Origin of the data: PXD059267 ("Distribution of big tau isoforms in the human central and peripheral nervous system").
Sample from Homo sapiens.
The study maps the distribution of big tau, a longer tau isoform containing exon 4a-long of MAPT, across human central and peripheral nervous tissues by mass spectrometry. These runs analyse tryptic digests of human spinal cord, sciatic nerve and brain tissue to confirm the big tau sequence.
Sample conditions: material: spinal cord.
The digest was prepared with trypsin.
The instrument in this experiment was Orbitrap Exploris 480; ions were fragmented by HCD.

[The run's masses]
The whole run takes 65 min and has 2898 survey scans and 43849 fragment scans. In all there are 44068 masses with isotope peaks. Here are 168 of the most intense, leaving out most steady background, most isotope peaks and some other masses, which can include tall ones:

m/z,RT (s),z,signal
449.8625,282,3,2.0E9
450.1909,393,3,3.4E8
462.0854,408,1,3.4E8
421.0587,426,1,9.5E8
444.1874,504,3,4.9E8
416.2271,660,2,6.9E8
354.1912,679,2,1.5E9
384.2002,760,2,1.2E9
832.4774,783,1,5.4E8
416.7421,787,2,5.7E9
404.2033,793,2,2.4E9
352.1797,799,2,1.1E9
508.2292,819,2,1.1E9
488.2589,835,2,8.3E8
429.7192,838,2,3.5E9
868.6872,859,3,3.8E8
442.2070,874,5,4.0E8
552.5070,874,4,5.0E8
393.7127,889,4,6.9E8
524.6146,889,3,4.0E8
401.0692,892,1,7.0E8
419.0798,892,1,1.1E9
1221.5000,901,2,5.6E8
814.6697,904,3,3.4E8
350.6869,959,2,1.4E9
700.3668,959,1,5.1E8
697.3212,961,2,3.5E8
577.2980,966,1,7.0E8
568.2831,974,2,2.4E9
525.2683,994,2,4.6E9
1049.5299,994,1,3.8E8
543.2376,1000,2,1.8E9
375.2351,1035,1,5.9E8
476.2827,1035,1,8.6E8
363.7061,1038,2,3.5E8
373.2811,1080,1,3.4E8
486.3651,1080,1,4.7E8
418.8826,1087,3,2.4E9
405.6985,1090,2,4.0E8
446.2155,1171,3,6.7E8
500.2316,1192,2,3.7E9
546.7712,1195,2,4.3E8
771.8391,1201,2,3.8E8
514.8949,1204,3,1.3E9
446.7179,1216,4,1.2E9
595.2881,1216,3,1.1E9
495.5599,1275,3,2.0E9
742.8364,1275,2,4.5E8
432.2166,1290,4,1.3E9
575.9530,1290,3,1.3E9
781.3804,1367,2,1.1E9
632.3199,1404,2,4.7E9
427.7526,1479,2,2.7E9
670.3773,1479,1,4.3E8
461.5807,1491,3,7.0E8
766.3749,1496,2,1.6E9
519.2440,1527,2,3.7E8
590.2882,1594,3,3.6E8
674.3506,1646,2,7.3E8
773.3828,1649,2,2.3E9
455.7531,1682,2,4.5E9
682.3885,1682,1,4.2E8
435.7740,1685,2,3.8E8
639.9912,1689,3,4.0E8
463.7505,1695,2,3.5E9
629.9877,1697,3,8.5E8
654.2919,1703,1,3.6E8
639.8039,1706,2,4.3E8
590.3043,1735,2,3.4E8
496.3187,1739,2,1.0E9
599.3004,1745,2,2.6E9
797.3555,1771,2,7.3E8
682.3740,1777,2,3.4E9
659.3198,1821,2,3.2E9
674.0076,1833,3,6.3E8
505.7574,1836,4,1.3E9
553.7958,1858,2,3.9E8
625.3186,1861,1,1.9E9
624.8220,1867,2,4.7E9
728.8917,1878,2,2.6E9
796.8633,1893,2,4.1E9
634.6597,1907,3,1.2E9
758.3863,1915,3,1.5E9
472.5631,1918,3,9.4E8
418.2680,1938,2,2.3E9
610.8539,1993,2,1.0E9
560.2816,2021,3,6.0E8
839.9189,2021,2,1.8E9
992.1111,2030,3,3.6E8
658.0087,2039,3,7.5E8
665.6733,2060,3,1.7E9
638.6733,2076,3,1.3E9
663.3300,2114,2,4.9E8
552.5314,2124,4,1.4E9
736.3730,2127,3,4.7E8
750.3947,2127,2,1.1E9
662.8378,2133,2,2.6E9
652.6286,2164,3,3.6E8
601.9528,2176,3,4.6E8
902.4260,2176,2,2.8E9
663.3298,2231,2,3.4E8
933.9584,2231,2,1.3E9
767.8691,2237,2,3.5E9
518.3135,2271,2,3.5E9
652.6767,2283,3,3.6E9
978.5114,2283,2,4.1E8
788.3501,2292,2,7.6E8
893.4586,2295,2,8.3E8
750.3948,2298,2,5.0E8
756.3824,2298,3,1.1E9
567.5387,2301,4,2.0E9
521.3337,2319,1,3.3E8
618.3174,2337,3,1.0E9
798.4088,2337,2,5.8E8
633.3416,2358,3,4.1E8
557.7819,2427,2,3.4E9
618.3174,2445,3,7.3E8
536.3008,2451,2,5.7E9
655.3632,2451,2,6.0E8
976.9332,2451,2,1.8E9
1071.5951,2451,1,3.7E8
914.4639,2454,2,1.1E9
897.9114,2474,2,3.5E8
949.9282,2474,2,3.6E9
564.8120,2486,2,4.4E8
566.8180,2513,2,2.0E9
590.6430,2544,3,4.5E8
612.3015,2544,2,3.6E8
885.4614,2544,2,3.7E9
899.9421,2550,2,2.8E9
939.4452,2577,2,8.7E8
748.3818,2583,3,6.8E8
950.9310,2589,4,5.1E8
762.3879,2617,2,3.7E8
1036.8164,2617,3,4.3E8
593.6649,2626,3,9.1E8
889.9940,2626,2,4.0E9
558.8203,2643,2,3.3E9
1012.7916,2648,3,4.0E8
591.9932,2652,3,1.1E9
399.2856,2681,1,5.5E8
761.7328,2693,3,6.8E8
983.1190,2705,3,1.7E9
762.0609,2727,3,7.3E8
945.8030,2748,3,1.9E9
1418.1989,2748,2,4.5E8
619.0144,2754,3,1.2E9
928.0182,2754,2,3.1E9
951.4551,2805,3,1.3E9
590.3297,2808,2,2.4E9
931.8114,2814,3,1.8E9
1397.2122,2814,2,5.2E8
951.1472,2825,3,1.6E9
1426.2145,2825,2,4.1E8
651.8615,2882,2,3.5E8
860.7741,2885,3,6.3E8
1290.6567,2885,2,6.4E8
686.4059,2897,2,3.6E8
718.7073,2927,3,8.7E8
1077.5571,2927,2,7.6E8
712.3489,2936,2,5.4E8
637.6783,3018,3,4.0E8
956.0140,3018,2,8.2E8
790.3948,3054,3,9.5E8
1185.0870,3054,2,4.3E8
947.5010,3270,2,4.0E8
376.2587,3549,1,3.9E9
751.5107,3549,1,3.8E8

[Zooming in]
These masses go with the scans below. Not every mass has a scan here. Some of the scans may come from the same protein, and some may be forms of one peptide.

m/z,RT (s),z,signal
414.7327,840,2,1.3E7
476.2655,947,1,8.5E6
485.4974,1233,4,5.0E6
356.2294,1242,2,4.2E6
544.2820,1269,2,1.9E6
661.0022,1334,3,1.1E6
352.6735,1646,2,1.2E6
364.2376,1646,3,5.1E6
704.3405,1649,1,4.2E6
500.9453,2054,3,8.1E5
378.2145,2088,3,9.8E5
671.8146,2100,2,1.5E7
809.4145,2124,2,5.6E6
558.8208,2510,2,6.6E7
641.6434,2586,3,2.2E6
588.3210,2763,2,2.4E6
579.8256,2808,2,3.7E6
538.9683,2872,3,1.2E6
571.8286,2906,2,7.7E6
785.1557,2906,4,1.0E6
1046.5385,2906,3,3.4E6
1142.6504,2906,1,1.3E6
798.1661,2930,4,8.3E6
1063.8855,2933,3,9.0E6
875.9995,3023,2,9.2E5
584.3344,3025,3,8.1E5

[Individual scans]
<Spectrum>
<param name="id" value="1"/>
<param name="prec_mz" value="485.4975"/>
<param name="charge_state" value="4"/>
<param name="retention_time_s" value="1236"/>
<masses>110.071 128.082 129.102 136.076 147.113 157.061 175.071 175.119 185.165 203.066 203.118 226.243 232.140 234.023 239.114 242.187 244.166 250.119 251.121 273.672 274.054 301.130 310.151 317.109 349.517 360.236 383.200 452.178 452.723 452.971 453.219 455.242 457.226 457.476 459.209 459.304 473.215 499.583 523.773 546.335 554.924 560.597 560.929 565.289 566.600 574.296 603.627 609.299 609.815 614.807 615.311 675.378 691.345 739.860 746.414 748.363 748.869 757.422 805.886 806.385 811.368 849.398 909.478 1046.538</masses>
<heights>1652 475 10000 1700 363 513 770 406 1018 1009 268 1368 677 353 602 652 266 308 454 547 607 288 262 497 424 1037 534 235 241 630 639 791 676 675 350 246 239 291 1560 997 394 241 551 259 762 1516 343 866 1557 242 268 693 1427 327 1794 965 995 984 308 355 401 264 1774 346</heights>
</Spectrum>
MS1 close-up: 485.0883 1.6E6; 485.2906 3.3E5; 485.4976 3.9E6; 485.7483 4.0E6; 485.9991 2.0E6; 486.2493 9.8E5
Top candidate: LKSN[+0.9840]NYATHYAESVKGR
ID confidence: toss-up, 60%
Could also be: LKSNN[+0.9840]YATHYAESVKGR, long shot, 35%
The doubt is over which residue is modified.
Ions assigned (best match):
- y1, 175.119
- y2, 232.140
- y3, 360.236
- y4, 459.304
- y5, 546.335
- y5^2+, 273.672
- y6, 675.378
- y7, 746.414
- y8, 909.478
- y8^2+, 455.242
- y9, 1046.538
- y9^2+, 523.773
- y9^3+, 349.517
- y10^2+, 574.296
- y10^3+, 383.200
- y11^2+, 609.815
- y12^2+, 691.345
- y13^2+, 748.363
- y14^2+, 805.886
- y15^2+, 849.398
- y15^3+, 566.600
- y16^3+, 609.299
- y16^4+, 457.226
- b2, 242.187
- y10-H2O^2+, 565.289
- y13-NH3^2+, 739.860
- internal SN[+0.9840]-CO, 175.071
- internal SN[+0.9840], 203.066
- internal TH, 239.114
- internal HY, 301.130
- internal ATH, 310.151
- internal SN[+0.9840]N, 317.109
- internal YATH, 473.215
- immonium H, 110.071
- immonium Y, 136.076
- y16^4+ M+1, 457.476
- y13^2+ M+1, 748.869
- y14^2+ M+1, 806.385

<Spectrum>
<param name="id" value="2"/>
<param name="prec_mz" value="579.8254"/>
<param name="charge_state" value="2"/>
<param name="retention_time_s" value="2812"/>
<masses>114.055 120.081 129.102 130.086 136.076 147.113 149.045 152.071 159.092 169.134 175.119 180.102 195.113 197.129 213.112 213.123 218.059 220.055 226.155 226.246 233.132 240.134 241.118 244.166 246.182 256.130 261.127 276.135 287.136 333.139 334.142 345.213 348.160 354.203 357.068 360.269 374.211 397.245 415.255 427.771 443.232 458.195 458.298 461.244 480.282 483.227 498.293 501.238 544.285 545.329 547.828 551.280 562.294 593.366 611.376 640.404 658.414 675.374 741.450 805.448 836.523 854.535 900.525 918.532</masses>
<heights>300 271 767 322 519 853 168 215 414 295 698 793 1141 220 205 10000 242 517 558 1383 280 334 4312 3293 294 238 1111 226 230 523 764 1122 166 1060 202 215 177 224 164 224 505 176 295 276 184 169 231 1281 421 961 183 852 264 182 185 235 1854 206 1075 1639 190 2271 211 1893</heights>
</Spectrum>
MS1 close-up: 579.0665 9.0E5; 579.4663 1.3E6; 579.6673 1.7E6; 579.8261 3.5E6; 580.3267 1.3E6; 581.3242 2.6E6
Top candidate: [+26.0157]-DVLM[+15.9949]ISLTPK
ID confidence: likely, 80%
Could also be: something else, long shot, 20%
Ions assigned:
- y1, 147.113
- y2, 244.166
- y3, 345.213
- y4, 458.298
- y5, 545.329
- y6, 658.414
- y7, 805.448
- y8, 918.532
- b2, 241.118
- b3, 354.203
- b4, 501.238
- y1-H2O, 129.102
- y1-NH3, 130.086
- y2-H2O, 226.155
- y6-H2O, 640.404
- y7-CH4SO, 741.450
- y8-CH4SO, 854.535
- y8-H2O, 900.525
- b4-H2O, 483.227
- a1, 114.055
- a2, 213.123
- precursor-CH4SO^2+, 547.828
- internal LM[+15.9949]-CO, 233.132
- internal LM[+15.9949], 261.127
- internal M[+15.9949]IS, 348.160
- internal LM[+15.9949]I, 374.211
- internal ISLT, 415.255
- internal LM[+15.9949]IS, 461.244

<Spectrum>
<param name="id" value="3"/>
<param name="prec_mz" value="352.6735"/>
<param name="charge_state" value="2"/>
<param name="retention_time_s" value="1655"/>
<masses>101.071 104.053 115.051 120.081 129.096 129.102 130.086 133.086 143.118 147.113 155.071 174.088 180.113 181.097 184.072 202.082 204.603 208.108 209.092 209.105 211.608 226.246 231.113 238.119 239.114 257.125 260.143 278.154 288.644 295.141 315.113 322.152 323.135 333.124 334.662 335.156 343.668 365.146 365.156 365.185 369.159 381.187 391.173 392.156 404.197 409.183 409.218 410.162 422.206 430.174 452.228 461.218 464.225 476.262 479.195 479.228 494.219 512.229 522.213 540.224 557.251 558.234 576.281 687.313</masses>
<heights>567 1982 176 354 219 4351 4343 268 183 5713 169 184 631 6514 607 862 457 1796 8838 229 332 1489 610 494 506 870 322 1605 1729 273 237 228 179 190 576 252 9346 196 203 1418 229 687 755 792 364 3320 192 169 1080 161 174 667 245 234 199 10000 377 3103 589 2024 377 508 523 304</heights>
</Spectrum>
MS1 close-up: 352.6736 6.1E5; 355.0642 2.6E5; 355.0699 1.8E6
Top candidate: QPGGSMK
ID confidence: near certain, 99%
Ions assigned:
- y1, 147.113
- y2, 278.154
- y3, 365.185
- y4, 422.206
- y4^2+, 211.608
- y5, 479.228
- y6, 576.281
- y6^2+, 288.644
- b6, 558.234
- y1-H2O, 129.102
- y1-NH3, 130.086
- y2-H2O, 260.143
- y4-H2O, 404.197
- y5-H2O, 461.218
- y5-H2O^2+, 231.113
- b2-H2O, 208.108
- b2-NH3, 209.092
- b4-H2O, 322.152
- b4-NH3, 323.135
- b5-H2O, 409.183
- b6-H2O, 540.224
- a1, 101.071
- precursor-H2O^2+, 343.668
- internal GG, 115.051
- internal GGS-H2O, 184.072
- internal GGS, 202.082
- internal GGSM, 333.124
- internal PGGSM, 430.174
- immonium M, 104.053

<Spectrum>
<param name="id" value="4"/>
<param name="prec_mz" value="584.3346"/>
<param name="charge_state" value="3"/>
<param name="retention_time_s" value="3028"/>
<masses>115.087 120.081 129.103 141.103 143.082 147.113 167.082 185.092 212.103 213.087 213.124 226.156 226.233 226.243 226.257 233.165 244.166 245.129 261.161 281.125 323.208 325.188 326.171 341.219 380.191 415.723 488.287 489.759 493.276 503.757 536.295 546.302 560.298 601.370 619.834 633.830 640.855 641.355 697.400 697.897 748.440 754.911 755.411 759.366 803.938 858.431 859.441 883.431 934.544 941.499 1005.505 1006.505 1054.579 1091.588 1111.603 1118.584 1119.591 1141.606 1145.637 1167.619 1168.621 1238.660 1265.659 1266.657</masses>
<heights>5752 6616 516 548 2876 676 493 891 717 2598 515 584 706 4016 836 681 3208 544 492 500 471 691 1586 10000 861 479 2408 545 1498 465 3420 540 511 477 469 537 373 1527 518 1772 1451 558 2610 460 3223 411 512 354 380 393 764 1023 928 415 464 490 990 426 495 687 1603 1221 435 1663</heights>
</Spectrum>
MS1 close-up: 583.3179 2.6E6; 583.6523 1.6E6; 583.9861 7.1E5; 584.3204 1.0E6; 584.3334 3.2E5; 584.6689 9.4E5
Top candidate: PAPNLLGGPSVFIFPPK
ID confidence: near certain, 99%
Ions assigned:
- y1, 147.113
- y2, 244.166
- y3, 341.219
- y4, 488.287
- y5, 601.370
- y6, 748.440
- y8, 934.544
- y11, 1145.637
- b4, 380.191
- b5, 493.276
- y1-H2O, 129.103
- y2-H2O, 226.156
- y3-H2O, 323.208
- y10-NH3^2+, 536.295
- a2, 141.103
- internal GGP, 212.103
- internal PNL, 325.188
- immonium F, 120.081

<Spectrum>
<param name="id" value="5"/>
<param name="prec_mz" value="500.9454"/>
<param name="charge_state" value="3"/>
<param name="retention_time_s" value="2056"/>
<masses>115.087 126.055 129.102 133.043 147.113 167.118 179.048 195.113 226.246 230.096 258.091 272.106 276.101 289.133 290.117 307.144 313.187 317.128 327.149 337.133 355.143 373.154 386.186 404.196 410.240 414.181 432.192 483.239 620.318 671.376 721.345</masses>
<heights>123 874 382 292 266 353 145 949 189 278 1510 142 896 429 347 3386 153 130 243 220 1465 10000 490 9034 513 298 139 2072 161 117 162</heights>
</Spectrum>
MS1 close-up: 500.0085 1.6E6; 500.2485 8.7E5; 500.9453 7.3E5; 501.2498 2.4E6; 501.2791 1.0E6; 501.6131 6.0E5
Top candidate: KVDLSQPLIATC[+57.0215]R
ID confidence: toss-up, 60%
Could also be: something else, toss-up, 40%
Ions assigned:
- y5, 620.318
- b6, 671.376
- immonium C(cam), 133.043

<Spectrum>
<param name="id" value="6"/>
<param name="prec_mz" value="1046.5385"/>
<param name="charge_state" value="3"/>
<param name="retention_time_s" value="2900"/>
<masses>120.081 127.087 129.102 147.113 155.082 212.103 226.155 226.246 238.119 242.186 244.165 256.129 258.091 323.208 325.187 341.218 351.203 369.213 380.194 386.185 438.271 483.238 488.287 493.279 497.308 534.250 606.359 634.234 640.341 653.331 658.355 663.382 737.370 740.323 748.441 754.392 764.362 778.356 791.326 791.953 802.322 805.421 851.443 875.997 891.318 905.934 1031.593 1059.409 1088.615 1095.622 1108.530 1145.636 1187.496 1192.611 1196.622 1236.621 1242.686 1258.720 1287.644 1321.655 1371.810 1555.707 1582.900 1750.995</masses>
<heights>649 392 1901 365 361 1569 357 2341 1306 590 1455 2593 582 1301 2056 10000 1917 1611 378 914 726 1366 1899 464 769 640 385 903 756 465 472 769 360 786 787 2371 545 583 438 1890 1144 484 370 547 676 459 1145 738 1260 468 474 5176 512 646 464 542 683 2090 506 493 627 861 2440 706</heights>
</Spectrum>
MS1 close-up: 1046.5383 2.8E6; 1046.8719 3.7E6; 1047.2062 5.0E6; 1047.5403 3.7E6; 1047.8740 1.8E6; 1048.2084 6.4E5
Compared with scan 4, this peptide measures about 1386.61 Da heavier. Recurring here: that scan's y1, y2, y3, y4, y6 and y11.
Top candidate: GPTIKPC[+57.0215]PPC[+57.0215]KC[+47.9847]PAPNLLGGPSVFIFPPK
ID confidence: very likely, 90%
Ions assigned:
- y1, 147.113
- y2, 244.165
- y3, 341.218
- y4, 488.287
- y6, 748.441
- y9, 1031.593
- y10, 1088.615
- y11, 1145.636
- y12, 1258.720
- y13, 1371.810
- y15, 1582.900
- y15^2+, 791.953
- y17, 1750.995
- y17^2+, 875.997
- y22^2+, 1192.611
- b2, 155.082
- b3, 256.129
- b4, 369.213
- b5, 497.308
- b7, 754.392
- b8, 851.443
- b10, 1108.530
- b11, 1236.621
- b14, 1555.707
- b14^2+, 778.356
- y1-H2O, 129.102
- y2-H2O, 226.155
- y3-H2O, 323.208
- b3-H2O, 238.119
- b4-H2O, 351.203
- b7-NH3, 737.370
- a2, 127.087
- internal PN, 212.103
- internal IK, 242.186
- internal PC[+57.0215], 258.091
- internal PNL, 325.187
- internal PAPN, 380.194
- internal KPC[+57.0215], 386.185
- internal PNLL, 438.271
- internal KPC[+57.0215]P, 483.238
- internal PAPNL, 493.279
- internal PAPNLL, 606.359
- internal PPC[+57.0215]KC[+47.9847], 634.234
- internal PC[+57.0215]PPC[+57.0215]K, 740.323
- immonium F, 120.081

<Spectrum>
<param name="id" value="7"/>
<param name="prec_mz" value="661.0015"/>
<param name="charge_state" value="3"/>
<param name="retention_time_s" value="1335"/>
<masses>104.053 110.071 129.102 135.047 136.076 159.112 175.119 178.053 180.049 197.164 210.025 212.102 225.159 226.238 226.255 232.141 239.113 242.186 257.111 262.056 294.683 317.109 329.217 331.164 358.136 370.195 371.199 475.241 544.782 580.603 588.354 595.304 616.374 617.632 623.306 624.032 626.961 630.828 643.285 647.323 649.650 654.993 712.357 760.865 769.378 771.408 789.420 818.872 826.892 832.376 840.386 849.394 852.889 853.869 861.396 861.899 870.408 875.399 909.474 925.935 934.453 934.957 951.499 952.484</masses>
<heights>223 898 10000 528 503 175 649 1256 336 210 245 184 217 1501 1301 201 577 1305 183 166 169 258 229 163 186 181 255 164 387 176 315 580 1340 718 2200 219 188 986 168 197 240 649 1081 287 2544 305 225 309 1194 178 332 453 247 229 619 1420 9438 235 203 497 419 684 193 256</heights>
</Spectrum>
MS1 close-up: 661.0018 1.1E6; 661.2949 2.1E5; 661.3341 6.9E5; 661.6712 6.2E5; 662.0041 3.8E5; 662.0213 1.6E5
Top candidate: LKSNNYATHYAESVK[+43.0058]GR
ID confidence: long shot, 30%
Could also be: something else, likely, 70%
Ions assigned:
- y1, 175.119
- y2, 232.141
- y7, 789.420
- y8, 952.484
- y14^2+, 826.892
- y15^2+, 870.408
- y16^2+, 934.453
- b2, 242.186
- b3, 329.217
- y7-H2O, 771.408
- y13-H2O^2+, 760.865
- y15-H2O^2+, 861.396
- y15-NH3^2+, 861.899
- y16-NH3^2+, 925.935
- b2-NH3, 225.159
- b11-H2O^2+, 623.306
- precursor-H2O^3+, 654.993
- internal TH, 239.113
- immonium H, 110.071
- immonium Y, 136.076
- y16^2+ M+1, 934.957

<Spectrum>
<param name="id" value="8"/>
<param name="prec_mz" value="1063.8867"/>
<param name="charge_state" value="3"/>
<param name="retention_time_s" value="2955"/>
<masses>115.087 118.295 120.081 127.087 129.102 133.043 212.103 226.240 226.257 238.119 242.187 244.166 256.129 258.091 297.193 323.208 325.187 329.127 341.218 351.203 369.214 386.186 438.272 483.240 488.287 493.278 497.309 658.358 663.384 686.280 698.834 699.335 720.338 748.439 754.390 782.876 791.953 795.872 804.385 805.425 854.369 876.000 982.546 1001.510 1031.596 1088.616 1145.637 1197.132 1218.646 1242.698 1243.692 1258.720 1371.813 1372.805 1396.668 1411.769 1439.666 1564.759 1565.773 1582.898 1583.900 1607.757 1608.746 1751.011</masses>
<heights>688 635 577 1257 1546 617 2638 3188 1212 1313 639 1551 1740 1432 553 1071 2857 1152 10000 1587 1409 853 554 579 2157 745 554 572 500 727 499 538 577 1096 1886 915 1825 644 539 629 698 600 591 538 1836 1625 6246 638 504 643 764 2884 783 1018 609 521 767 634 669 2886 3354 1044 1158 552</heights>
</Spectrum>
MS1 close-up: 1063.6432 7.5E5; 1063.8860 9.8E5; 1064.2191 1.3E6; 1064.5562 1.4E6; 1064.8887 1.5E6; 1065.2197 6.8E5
Compared with scan 6, this peptide measures about 52.04 Da heavier. The peaks in common include that scan's y9, y10, y11, y12, y13, y15, y15^2+ and y17^2+. Shifted by that mass, divided by the ion's charge: scan 6's b14 to 1607.757, b14^2+ to 804.385, y22^2+ to 1218.646.
Top candidate: GPTIKPC[+57.0215]PPC[+57.0215]K[+43.0058]C[+57.0215]PAPNLLGGPSVFIFPPK
ID confidence: very likely, 85%
Could also be: something else, long shot, 15%
Ions assigned:
- y2, 244.166
- y3, 341.218
- y4, 488.287
- y6, 748.439
- y9, 1031.596
- y10, 1088.616
- y11, 1145.637
- y12, 1258.720
- y13, 1371.813
- y15, 1582.898
- y15^2+, 791.953
- y17^2+, 876.000
- y22^2+, 1218.646
- b3, 256.129
- b4, 369.214
- b5, 497.309
- b7, 754.390
- b12, 1439.666
- b12^2+, 720.338
- b14, 1607.757
- b14^2+, 804.385
- y1-H2O, 129.102
- y3-H2O, 323.208
- b3-H2O, 238.119
- b4-H2O, 351.203
- b14-NH3^2+, 795.872
- a2, 127.087
- internal PN, 212.103
- internal IK, 242.187
- internal PC[+57.0215], 258.091
- internal PNL, 325.187
- internal C[+57.0215]PA, 329.127
- internal KPC[+57.0215], 386.186
- internal PNLL, 438.272
- internal KPC[+57.0215]P, 483.240
- internal PAPNL, 493.278
- internal PPC[+57.0215]K[+43.0058]C[+57.0215], 686.280
- immonium F, 120.081
- immonium C(cam), 133.043
- y13 M+1, 1372.805
- y15 M+1, 1583.900

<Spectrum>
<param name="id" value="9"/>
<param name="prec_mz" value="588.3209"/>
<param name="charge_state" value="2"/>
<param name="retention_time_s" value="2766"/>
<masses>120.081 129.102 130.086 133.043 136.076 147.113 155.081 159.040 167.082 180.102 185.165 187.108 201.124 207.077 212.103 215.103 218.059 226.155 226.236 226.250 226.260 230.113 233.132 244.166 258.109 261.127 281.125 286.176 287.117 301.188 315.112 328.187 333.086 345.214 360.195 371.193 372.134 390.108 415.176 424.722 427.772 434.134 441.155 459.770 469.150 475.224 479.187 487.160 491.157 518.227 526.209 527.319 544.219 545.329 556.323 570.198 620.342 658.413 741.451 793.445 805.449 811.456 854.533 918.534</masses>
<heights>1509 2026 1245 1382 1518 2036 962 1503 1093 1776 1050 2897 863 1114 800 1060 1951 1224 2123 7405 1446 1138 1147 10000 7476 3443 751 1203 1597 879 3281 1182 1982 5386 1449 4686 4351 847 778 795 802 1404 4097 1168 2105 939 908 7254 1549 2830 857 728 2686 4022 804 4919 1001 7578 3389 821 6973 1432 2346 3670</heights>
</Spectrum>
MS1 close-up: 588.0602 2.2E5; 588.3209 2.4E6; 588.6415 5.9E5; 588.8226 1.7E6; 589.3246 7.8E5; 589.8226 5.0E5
Top candidate: [+43.0058]-DVLM[+15.9949]ISLTPK
ID confidence: very likely, 90%
Ions assigned:
- y1, 147.113
- y2, 244.166
- y3, 345.214
- y5, 545.329
- y6, 658.413
- y7, 805.449
- y8, 918.534
- y8^2+, 459.770
- b1, 159.040
- b2, 258.109
- b3, 371.193
- b4, 518.227
- y1-H2O, 129.102
- y1-NH3, 130.086
- y2-H2O, 226.155
- y3-NH3, 328.187
- y5-H2O, 527.319
- y7-CH4SO, 741.451
- y8-CH4SO, 854.533
- y8-CH4SO^2+, 427.772
- a2, 230.113
- precursor-CH4SO^2+, 556.323
- internal IS, 201.124
- internal LM[+15.9949]-CO, 233.132
- internal LM[+15.9949], 261.127
- internal VLM[+15.9949], 360.195

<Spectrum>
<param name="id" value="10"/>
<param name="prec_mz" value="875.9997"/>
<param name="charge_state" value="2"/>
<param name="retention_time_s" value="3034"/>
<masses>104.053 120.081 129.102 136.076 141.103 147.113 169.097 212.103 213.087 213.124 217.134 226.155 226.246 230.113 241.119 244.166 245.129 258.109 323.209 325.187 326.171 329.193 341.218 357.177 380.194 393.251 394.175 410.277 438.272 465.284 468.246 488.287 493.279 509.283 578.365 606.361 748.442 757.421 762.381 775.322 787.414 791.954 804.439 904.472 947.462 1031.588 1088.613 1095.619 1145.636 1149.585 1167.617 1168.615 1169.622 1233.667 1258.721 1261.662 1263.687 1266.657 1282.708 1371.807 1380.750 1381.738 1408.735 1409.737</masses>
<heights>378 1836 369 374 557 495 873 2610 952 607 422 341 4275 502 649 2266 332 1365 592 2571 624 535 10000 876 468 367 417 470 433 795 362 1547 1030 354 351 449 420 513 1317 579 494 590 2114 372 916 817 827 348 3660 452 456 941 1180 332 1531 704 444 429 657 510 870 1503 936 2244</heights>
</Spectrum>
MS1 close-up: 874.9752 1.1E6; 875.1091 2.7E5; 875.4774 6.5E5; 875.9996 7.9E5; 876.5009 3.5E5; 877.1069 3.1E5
Same neutral mass as scan 4, at another charge and at about the same time. Shared peaks include that scan's b4, b5, y1, y2, y3, y4, y6 and y11.
Top candidate: PAPNLLGGPSVFIFPPK
ID confidence: near certain, 99%
Ions assigned:
- y1, 147.113
- y2, 244.166
- y3, 341.218
- y4, 488.287
- y6, 748.442
- y9, 1031.588
- y10, 1088.613
- y11, 1145.636
- y12, 1258.721
- y13, 1371.807
- y15^2+, 791.954
- b2, 169.097
- b4, 380.194
- b5, 493.279
- b6, 606.361
- y1-H2O, 129.102
- y2-H2O, 226.155
- y3-H2O, 323.209
- a2, 141.103
- a5, 465.284
- a6, 578.365
- internal PN, 212.103
- internal FP-CO, 217.134
- internal FP, 245.129
- internal PNL, 325.187
- internal PNLL, 438.272
- immonium F, 120.081

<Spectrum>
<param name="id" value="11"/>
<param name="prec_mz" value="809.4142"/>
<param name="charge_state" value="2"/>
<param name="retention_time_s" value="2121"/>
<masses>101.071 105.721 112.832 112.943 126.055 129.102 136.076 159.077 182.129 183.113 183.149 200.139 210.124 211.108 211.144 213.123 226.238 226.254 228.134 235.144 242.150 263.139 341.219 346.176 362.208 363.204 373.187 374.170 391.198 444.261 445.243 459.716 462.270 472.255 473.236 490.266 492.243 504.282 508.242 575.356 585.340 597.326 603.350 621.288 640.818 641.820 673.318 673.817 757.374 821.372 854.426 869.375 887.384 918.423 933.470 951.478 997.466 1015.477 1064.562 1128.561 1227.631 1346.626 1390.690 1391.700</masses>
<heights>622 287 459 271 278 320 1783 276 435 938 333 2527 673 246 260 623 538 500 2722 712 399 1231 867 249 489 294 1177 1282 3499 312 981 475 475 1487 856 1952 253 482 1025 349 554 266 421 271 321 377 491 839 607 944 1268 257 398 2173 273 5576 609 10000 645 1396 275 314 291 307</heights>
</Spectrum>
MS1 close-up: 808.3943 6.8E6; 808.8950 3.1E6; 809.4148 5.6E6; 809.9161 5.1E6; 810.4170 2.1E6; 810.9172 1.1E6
Top candidate: QVYVLPPPAEEM[+15.9949]TK
ID confidence: likely, 75%
Could also be: QVYVLPPP[+15.9949]AEEMTK, long shot, 15%
The doubt is over which residue is modified.
Ions assigned (best match):
- y7, 821.372
- y8, 918.423
- y8^2+, 459.716
- y9, 1015.477
- y9^2+, 508.242
- y10, 1128.561
- y11, 1227.631
- y12, 1390.690
- b2, 228.134
- b3, 391.198
- b4, 490.266
- b5, 603.350
- y1-H2O, 129.102
- y7-CH4SO, 757.374
- y8-CH4SO, 854.426
- y9-CH4SO, 951.478
- y9-H2O, 997.466
- y10-CH4SO, 1064.562
- b2-H2O, 210.124
- b2-NH3, 211.108
- b3-H2O, 373.187
- b3-NH3, 374.170
- b4-H2O, 472.255
- b4-NH3, 473.236
- b5-H2O, 585.340
- a1, 101.071
- a2, 200.139
- a3, 363.204
- a4, 462.270
- a5, 575.356
- internal LP-CO, 183.149
- internal LP, 211.144
- internal VY-CO, 235.144
- internal VY, 263.139
- internal VYV, 362.208
- internal PPPAE, 492.243
- internal PPPAEE, 621.288
- immonium Y, 136.076
- y12 M+1, 1391.700

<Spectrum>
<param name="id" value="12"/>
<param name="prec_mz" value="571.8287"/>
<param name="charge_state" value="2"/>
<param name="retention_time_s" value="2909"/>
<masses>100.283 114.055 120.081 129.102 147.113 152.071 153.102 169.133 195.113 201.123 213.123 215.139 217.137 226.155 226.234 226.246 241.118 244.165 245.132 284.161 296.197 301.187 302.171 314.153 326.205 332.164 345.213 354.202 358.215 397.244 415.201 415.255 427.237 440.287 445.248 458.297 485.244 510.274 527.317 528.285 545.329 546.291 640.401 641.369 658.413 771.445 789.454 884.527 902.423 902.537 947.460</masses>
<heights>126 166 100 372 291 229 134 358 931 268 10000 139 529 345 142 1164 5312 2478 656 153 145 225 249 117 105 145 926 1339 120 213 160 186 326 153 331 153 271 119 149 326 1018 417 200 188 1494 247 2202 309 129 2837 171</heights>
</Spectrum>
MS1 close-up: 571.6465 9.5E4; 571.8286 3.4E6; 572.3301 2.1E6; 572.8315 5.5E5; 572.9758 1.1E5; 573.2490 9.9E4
Against scan 9, this peptide measures about 32.98 Da lighter. Shared peaks include that scan's y1, y2, y3, y5 and y6. Moved by the same mass: that scan's b4 to 485.244.
Top candidate: [+26.0157]-DVLMISLTPK
ID confidence: very likely, 85%
Could also be: something else, long shot, 15%
Ions assigned:
- y1, 147.113
- y2, 244.165
- y3, 345.213
- y4, 458.297
- y5, 545.329
- y6, 658.413
- y7, 789.454
- y8, 902.537
- b2, 241.118
- b3, 354.202
- b4, 485.244
- y1-H2O, 129.102
- y2-H2O, 226.155
- y4-H2O, 440.287
- y5-H2O, 527.317
- y6-H2O, 640.401
- y7-H2O, 771.445
- y8-H2O, 884.527
- a1, 114.055
- a2, 213.123
- a3, 326.205
- internal IS, 201.123
- internal LT, 215.139
- internal LM-CO, 217.137
- internal LM, 245.132
- internal SLT-H2O, 284.161
- internal SLT, 302.171
- internal MIS-H2O, 314.153
- internal MIS, 332.164
- internal LMI, 358.215
- internal ISLT, 415.255
- internal LMIS, 445.248

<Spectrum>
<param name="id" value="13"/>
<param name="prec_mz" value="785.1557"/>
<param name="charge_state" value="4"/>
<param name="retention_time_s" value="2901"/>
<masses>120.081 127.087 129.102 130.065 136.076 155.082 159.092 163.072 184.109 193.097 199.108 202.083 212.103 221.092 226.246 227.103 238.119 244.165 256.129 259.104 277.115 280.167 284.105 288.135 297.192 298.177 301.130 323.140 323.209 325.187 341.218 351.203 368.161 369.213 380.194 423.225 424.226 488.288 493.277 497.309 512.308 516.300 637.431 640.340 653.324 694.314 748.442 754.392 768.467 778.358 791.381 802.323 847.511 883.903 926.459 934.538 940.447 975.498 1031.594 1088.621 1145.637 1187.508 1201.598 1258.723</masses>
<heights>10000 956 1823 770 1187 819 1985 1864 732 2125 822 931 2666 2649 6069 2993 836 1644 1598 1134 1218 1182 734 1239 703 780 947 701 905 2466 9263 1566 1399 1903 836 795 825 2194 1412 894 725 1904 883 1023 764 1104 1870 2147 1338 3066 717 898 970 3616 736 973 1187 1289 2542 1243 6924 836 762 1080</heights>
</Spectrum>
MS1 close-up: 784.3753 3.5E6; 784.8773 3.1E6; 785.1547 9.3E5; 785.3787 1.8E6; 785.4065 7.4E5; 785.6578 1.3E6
The same neutral mass as scan 6, in a different charge state and at about the same time. The peaks in common include that scan's y2, y3, y4, y6, y9, y10, y11 and y12.
Top candidate: GPTIKPC[+57.0215]PPC[+57.0215]KC[+47.9847]PAPNLLGGPSVFIFPPK
ID confidence: very likely, 85%
Could also be: something else, long shot, 15%
Ions assigned:
- y2, 244.165
- y3, 341.218
- y4, 488.288
- y6, 748.442
- y7, 847.511
- y8, 934.538
- y9, 1031.594
- y9^2+, 516.300
- y10, 1088.621
- y11, 1145.637
- y12, 1258.723
- b2, 155.082
- b3, 256.129
- b4, 369.213
- b5, 497.309
- b7, 754.392
- b12^2+, 694.314
- b14^2+, 778.358
- b16^2+, 883.903
- b17^2+, 940.447
- y1-H2O, 129.102
- y3-H2O, 323.209
- b3-H2O, 238.119
- b4-H2O, 351.203
- a2, 127.087
- internal PN-CO, 184.109
- internal PT, 199.108
- internal PN, 212.103
- internal PNL, 325.187
- internal PAPN, 380.194
- internal PAPNL, 493.277
- immonium F, 120.081

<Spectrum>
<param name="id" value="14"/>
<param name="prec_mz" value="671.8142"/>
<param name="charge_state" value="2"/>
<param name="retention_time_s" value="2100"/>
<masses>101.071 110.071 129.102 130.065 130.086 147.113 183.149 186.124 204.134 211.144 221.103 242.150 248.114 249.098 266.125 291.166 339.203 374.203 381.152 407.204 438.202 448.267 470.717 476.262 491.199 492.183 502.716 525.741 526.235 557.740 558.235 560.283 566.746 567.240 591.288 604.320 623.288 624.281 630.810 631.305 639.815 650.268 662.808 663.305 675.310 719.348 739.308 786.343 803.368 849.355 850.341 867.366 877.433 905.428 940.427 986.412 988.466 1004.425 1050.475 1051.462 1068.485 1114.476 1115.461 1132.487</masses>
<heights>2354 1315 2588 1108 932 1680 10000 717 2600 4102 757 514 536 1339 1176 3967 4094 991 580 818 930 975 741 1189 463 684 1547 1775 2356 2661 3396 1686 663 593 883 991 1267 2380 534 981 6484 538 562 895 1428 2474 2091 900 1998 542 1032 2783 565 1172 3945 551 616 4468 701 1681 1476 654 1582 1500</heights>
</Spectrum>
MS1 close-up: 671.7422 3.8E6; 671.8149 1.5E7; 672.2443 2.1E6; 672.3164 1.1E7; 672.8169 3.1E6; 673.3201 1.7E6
Top candidate: PIQHQDWM[+15.9949]SGK
ID confidence: near certain, 99%
Ions assigned:
- y1, 147.113
- y2, 204.134
- y3, 291.166
- y4, 438.202
- y5, 624.281
- y6, 739.308
- y7, 867.366
- y8, 1004.425
- y8^2+, 502.716
- y9, 1132.487
- y9^2+, 566.746
- y10^2+, 623.288
- b2, 211.144
- b3, 339.203
- b4, 476.262
- b5, 604.320
- b6, 719.348
- b7, 905.428
- y1-H2O, 129.102
- y1-NH3, 130.086
- y2-H2O, 186.124
- y4-CH4SO, 374.203
- y5-CH4SO, 560.283
- y6-CH4SO, 675.310
- y7-CH4SO, 803.368
- y7-H2O, 849.355
- y7-NH3, 850.341
- y8-CH4SO, 940.427
- y8-H2O, 986.412
- y8-CH4SO^2+, 470.717
- y9-CH4SO, 1068.485
- y9-H2O, 1114.476
- y9-NH3, 1115.461
- y9-H2O^2+, 557.740
- y9-NH3^2+, 558.235
- y10-CH4SO^2+, 591.288
- b8-CH4SO, 988.466
- a2, 183.149
- a4, 448.267
- a7, 877.433
- precursor-CH4SO^2+, 639.815
- precursor-H2O^2+, 662.808
- precursor-NH3^2+, 663.305
- internal IQ, 242.150
- internal QH, 266.125
- internal HQD, 381.152
- immonium Q, 101.071
- immonium H, 110.071

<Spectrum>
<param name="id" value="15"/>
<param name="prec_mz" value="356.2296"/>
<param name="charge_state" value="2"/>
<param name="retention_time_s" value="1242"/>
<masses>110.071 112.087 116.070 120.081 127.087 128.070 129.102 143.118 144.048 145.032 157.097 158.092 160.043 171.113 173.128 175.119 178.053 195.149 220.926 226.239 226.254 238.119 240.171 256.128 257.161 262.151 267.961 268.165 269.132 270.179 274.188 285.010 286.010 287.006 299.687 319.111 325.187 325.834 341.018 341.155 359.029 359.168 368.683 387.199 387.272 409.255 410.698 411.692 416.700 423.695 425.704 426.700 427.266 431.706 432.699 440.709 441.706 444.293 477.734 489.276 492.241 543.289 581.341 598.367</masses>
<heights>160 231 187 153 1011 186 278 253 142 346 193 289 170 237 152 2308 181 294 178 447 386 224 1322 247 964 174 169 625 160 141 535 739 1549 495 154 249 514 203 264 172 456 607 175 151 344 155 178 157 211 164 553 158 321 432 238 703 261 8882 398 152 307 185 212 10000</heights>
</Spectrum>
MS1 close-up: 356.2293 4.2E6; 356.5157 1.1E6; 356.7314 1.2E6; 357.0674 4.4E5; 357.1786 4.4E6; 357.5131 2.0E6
Top candidate: LGPGLRV
ID confidence: very likely, 90%
Ions assigned:
- y2, 274.188
- y3, 387.272
- y4, 444.293
- y6, 598.367
- y6^2+, 299.687
- b2, 171.113
- b3, 268.165
- b4, 325.187
- y2-NH3, 257.161
- y4-NH3, 427.266
- y6-NH3, 581.341
- a2, 143.118
- a3, 240.171
- immonium R-NH3, 112.087

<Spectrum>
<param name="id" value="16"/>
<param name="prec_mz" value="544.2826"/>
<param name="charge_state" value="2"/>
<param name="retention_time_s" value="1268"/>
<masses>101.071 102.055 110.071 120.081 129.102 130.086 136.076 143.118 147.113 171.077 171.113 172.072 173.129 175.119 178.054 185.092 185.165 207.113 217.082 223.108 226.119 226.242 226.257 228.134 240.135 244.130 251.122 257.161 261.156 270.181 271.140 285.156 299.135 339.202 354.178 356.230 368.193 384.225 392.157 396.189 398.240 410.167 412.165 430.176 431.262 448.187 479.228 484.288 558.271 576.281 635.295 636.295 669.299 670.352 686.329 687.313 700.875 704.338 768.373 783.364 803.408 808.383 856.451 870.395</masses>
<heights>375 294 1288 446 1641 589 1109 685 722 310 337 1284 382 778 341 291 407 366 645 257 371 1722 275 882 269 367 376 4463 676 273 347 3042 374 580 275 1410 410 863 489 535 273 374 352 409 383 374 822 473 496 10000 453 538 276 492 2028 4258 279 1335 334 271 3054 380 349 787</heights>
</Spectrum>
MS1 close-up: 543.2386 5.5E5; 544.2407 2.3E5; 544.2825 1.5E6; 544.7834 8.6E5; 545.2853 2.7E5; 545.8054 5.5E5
Relative to scan 3, this peptide measures about 383.22 Da heavier. Shared peaks include that scan's y1, y5 and y6.
Top candidate: GGGLVQPGGSMK
ID confidence: near certain, 99%
Ions assigned:
- y1, 147.113
- y5, 479.228
- y6, 576.281
- y7, 704.338
- y8, 803.408
- b3, 172.072
- b4, 285.156
- b5, 384.225
- y1-H2O, 129.102
- y1-NH3, 130.086
- y6-H2O, 558.271
- y7-H2O, 686.329
- y7-NH3, 687.313
- a4, 257.161
- a5, 356.230
- internal GL-CO, 143.118
- internal GL, 171.113
- internal QP, 226.119
- internal VQ, 228.134
- internal GLV, 270.181
- internal PGGS, 299.135
- internal GLVQ, 398.240
- internal PGGSM, 430.176
- immonium Q, 101.071

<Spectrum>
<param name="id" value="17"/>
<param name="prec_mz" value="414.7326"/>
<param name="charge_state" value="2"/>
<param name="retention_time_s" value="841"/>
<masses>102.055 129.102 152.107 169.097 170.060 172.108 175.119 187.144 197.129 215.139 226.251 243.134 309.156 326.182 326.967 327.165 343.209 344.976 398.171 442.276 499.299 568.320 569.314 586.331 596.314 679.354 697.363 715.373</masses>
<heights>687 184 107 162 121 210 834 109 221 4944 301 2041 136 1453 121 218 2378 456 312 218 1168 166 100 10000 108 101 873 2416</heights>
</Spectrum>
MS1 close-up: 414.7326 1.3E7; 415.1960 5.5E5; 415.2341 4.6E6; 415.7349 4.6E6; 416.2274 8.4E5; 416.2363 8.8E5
Top candidate: LESGVPAR
ID confidence: near certain, 99%
Ions assigned:
- y1, 175.119
- y3, 343.209
- y4, 442.276
- y5, 499.299
- y6, 586.331
- y7, 715.373
- b2, 243.134
- y3-NH3, 326.182
- y6-H2O, 568.320
- y7-H2O, 697.363
- a2, 215.139
- internal PA, 169.097
- internal VP, 197.129
- immonium E, 102.055

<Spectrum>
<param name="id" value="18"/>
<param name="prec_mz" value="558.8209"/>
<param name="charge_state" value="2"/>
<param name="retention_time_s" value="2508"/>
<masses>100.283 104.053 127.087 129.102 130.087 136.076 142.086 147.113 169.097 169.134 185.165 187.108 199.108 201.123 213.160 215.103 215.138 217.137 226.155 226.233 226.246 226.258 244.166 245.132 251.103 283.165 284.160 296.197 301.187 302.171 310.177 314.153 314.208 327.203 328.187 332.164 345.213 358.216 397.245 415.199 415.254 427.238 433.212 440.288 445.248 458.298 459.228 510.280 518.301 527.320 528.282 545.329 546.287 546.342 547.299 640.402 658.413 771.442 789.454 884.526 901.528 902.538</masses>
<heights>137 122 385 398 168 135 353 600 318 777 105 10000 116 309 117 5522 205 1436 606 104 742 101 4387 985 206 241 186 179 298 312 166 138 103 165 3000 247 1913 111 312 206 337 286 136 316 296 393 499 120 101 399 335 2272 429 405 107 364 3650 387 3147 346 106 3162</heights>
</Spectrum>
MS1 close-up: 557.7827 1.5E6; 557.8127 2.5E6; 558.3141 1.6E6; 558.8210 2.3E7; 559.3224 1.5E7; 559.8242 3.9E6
Against scan 12, the neutral mass is about 26.02 Da lighter. The peaks in common include that scan's y1, y2, y3, y4, y5, y6, y7 and y8. Shifted by that mass: scan 12's b2 to 215.103, b3 to 328.187, b4 to 459.228.
Top candidate: DVLMISLTPK
ID confidence: near certain, 99%
Ions assigned:
- y1, 147.113
- y2, 244.166
- y3, 345.213
- y4, 458.298
- y5, 545.329
- y6, 658.413
- y7, 789.454
- y8, 902.538
- b2, 215.103
- b3, 328.187
- b4, 459.228
- y1-H2O, 129.102
- y1-NH3, 130.087
- y2-H2O, 226.155
- y3-H2O, 327.203
- y4-H2O, 440.288
- y5-H2O, 527.320
- y6-H2O, 640.402
- y7-H2O, 771.442
- y8-H2O, 884.526
- b3-H2O, 310.177
- a2, 187.108
- internal VL-CO, 185.165
- internal TP, 199.108
- internal IS, 201.123
- internal VL, 213.160
- internal LT, 215.138
- internal LM-CO, 217.137
- internal LM, 245.132
- internal SLT-H2O, 284.160
- internal ISL-H2O, 296.197
- internal SLT, 302.171
- internal MIS-H2O, 314.153
- internal ISL, 314.208
- internal MIS, 332.164
- internal LMI, 358.216
- internal ISLT, 415.254
- internal LMIS, 445.248
- immonium M, 104.053

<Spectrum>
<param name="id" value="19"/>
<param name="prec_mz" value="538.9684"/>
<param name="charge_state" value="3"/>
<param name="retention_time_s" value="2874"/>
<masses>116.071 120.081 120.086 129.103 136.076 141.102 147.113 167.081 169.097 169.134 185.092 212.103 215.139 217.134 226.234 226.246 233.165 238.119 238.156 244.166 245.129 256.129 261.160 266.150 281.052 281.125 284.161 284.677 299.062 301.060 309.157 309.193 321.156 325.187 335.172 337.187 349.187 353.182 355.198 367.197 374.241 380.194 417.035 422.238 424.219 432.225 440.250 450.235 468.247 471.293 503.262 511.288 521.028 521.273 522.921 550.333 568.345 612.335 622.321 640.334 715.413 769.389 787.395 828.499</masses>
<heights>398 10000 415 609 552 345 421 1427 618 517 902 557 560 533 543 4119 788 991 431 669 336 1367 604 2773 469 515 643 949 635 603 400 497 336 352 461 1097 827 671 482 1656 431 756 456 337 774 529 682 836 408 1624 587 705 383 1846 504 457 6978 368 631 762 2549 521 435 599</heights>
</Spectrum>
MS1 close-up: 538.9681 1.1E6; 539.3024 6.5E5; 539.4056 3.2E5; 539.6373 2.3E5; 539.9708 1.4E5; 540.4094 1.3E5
Top candidate: LEGGPSVFIFPPNIK
ID confidence: near certain, 99%
Ions assigned:
- y1, 147.113
- y3, 374.241
- y4, 471.293
- y5, 568.345
- y5^2+, 284.677
- y6, 715.413
- y7, 828.499
- b7, 640.334
- b8, 787.395
- y1-H2O, 129.103
- b7-H2O, 622.321
- b8-H2O, 769.389
- a2, 215.139
- a7, 612.335
- internal PS-H2O, 167.081
- internal PS, 185.092
- internal PN, 212.103
- internal FP-CO, 217.134
- internal FI-CO, 233.165
- internal FP, 245.129
- internal FI, 261.160
- internal PSV-H2O, 266.150
- internal PSV, 284.161
- internal PPN, 309.157
- internal PNI, 325.187
- internal PPNI, 422.238
- immonium F, 120.081

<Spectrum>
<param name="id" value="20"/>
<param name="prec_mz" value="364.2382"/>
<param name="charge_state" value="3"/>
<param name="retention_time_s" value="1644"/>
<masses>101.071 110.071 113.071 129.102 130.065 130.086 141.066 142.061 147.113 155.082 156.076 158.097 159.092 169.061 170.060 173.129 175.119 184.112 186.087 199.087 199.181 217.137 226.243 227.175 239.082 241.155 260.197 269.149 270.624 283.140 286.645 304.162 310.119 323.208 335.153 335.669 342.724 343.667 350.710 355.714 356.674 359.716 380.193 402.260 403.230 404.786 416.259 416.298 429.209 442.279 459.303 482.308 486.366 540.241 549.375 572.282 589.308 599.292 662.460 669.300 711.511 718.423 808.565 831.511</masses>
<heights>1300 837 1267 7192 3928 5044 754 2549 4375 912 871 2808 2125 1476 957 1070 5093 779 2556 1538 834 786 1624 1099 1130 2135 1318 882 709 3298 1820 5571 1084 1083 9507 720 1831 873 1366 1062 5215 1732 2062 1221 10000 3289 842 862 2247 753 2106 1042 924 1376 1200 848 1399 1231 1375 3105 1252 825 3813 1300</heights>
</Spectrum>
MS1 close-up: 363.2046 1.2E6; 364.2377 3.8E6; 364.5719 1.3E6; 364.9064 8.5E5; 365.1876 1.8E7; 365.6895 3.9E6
Top candidate: PGQPPKLLIK
ID confidence: near certain, 99%
Ions assigned:
- y1, 147.113
- y2, 260.197
- y4, 486.366
- y6, 711.511
- y7, 808.565
- y7^2+, 404.786
- b2, 155.082
- b3, 283.140
- b4, 380.193
- b7, 718.423
- b7^2+, 359.716
- b8, 831.511
- b8^2+, 416.259
- y1-H2O, 129.102
- y1-NH3, 130.086
- b7-H2O^2+, 350.710
- internal PPK, 323.208
- internal PPKLL, 549.375
- internal PPKLLI, 662.460
- immonium Q, 101.071

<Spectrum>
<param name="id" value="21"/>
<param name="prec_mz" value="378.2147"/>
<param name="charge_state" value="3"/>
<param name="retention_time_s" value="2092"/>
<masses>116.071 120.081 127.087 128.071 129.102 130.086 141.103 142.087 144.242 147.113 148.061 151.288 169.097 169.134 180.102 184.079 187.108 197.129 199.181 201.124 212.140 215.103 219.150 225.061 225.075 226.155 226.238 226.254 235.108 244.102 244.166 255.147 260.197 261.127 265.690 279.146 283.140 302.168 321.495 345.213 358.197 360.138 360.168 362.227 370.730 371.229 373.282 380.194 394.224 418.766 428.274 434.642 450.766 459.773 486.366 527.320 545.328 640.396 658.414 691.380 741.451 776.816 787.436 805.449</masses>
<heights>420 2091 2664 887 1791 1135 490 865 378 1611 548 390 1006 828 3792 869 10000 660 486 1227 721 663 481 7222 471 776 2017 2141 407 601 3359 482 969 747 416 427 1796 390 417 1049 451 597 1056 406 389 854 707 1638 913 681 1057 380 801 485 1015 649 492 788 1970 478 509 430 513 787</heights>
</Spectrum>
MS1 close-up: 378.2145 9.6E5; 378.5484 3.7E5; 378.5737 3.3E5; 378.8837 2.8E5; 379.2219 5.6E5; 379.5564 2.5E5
Relative to scan 18, the neutral mass is about 16.00 Da heavier. Recurring here: that scan's b2, y1, y2, y3, y5 and y6. Moved by the same mass: scan 18's y7 to 805.449.
Top candidate: DVLM[+15.9949]ISLTPK
ID confidence: near certain, 99%
Ions assigned:
- y1, 147.113
- y2, 244.166
- y3, 345.213
- y5, 545.328
- y6, 658.414
- y7, 805.449
- y8^2+, 459.773
- b2, 215.103
- y1-H2O, 129.102
- y1-NH3, 130.086
- y2-H2O, 226.155
- y5-H2O, 527.320
- y7-CH4SO, 741.451
- y7-H2O, 787.436
- y7-H2O^2+, 394.224
- y8-H2O^2+, 450.766
- a2, 187.108

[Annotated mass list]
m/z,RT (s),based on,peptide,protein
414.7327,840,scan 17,LESGVPAR,-
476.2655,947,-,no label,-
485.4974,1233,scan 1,LKSN[+0.9840]NYATHYAESVKGR (site uncertain),-
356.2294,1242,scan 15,LGPGLRV,TST
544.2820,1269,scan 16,GGGLVQPGGSMK,-
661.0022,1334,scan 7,LKSNNYATHYAESVK[+43.0058]GR (only a guess),-
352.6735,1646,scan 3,QPGGSMK,-
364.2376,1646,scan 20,PGQPPKLLIK,-
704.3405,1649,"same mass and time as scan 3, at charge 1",QPGGSMK,-
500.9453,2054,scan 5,KVDLSQPLIATC[+57.0215]R (uncertain),"TST, if the peptide is right"
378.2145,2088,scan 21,DVLM[+15.9949]ISLTPK,-
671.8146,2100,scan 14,PIQHQDWM[+15.9949]SGK,-
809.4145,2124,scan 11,QVYVLPPPAEEM[+15.9949]TK (site uncertain),-
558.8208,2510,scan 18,DVLMISLTPK,-
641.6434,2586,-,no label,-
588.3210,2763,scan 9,[+43.0058]-DVLM[+15.9949]ISLTPK,-
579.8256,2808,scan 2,[+26.0157]-DVLM[+15.9949]ISLTPK (uncertain),-
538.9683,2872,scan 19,LEGGPSVFIFPPNIK,-
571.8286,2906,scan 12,[+26.0157]-DVLMISLTPK,-
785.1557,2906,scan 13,GPTIKPC[+57.0215]PPC[+57.0215]KC[+47.9847]PAPNLLGGPSVFIFPPK,-
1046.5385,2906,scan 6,GPTIKPC[+57.0215]PPC[+57.0215]KC[+47.9847]PAPNLLGGPSVFIFPPK,-
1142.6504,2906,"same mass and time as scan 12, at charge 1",[+26.0157]-DVLMISLTPK,-
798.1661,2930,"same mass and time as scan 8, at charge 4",GPTIKPC[+57.0215]PPC[+57.0215]K[+43.0058]C[+57.0215]PAPNLLGGPSVFIFPPK,-
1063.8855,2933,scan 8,GPTIKPC[+57.0215]PPC[+57.0215]K[+43.0058]C[+57.0215]PAPNLLGGPSVFIFPPK,-
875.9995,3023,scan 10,PAPNLLGGPSVFIFPPK,-
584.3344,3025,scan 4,PAPNLLGGPSVFIFPPK,-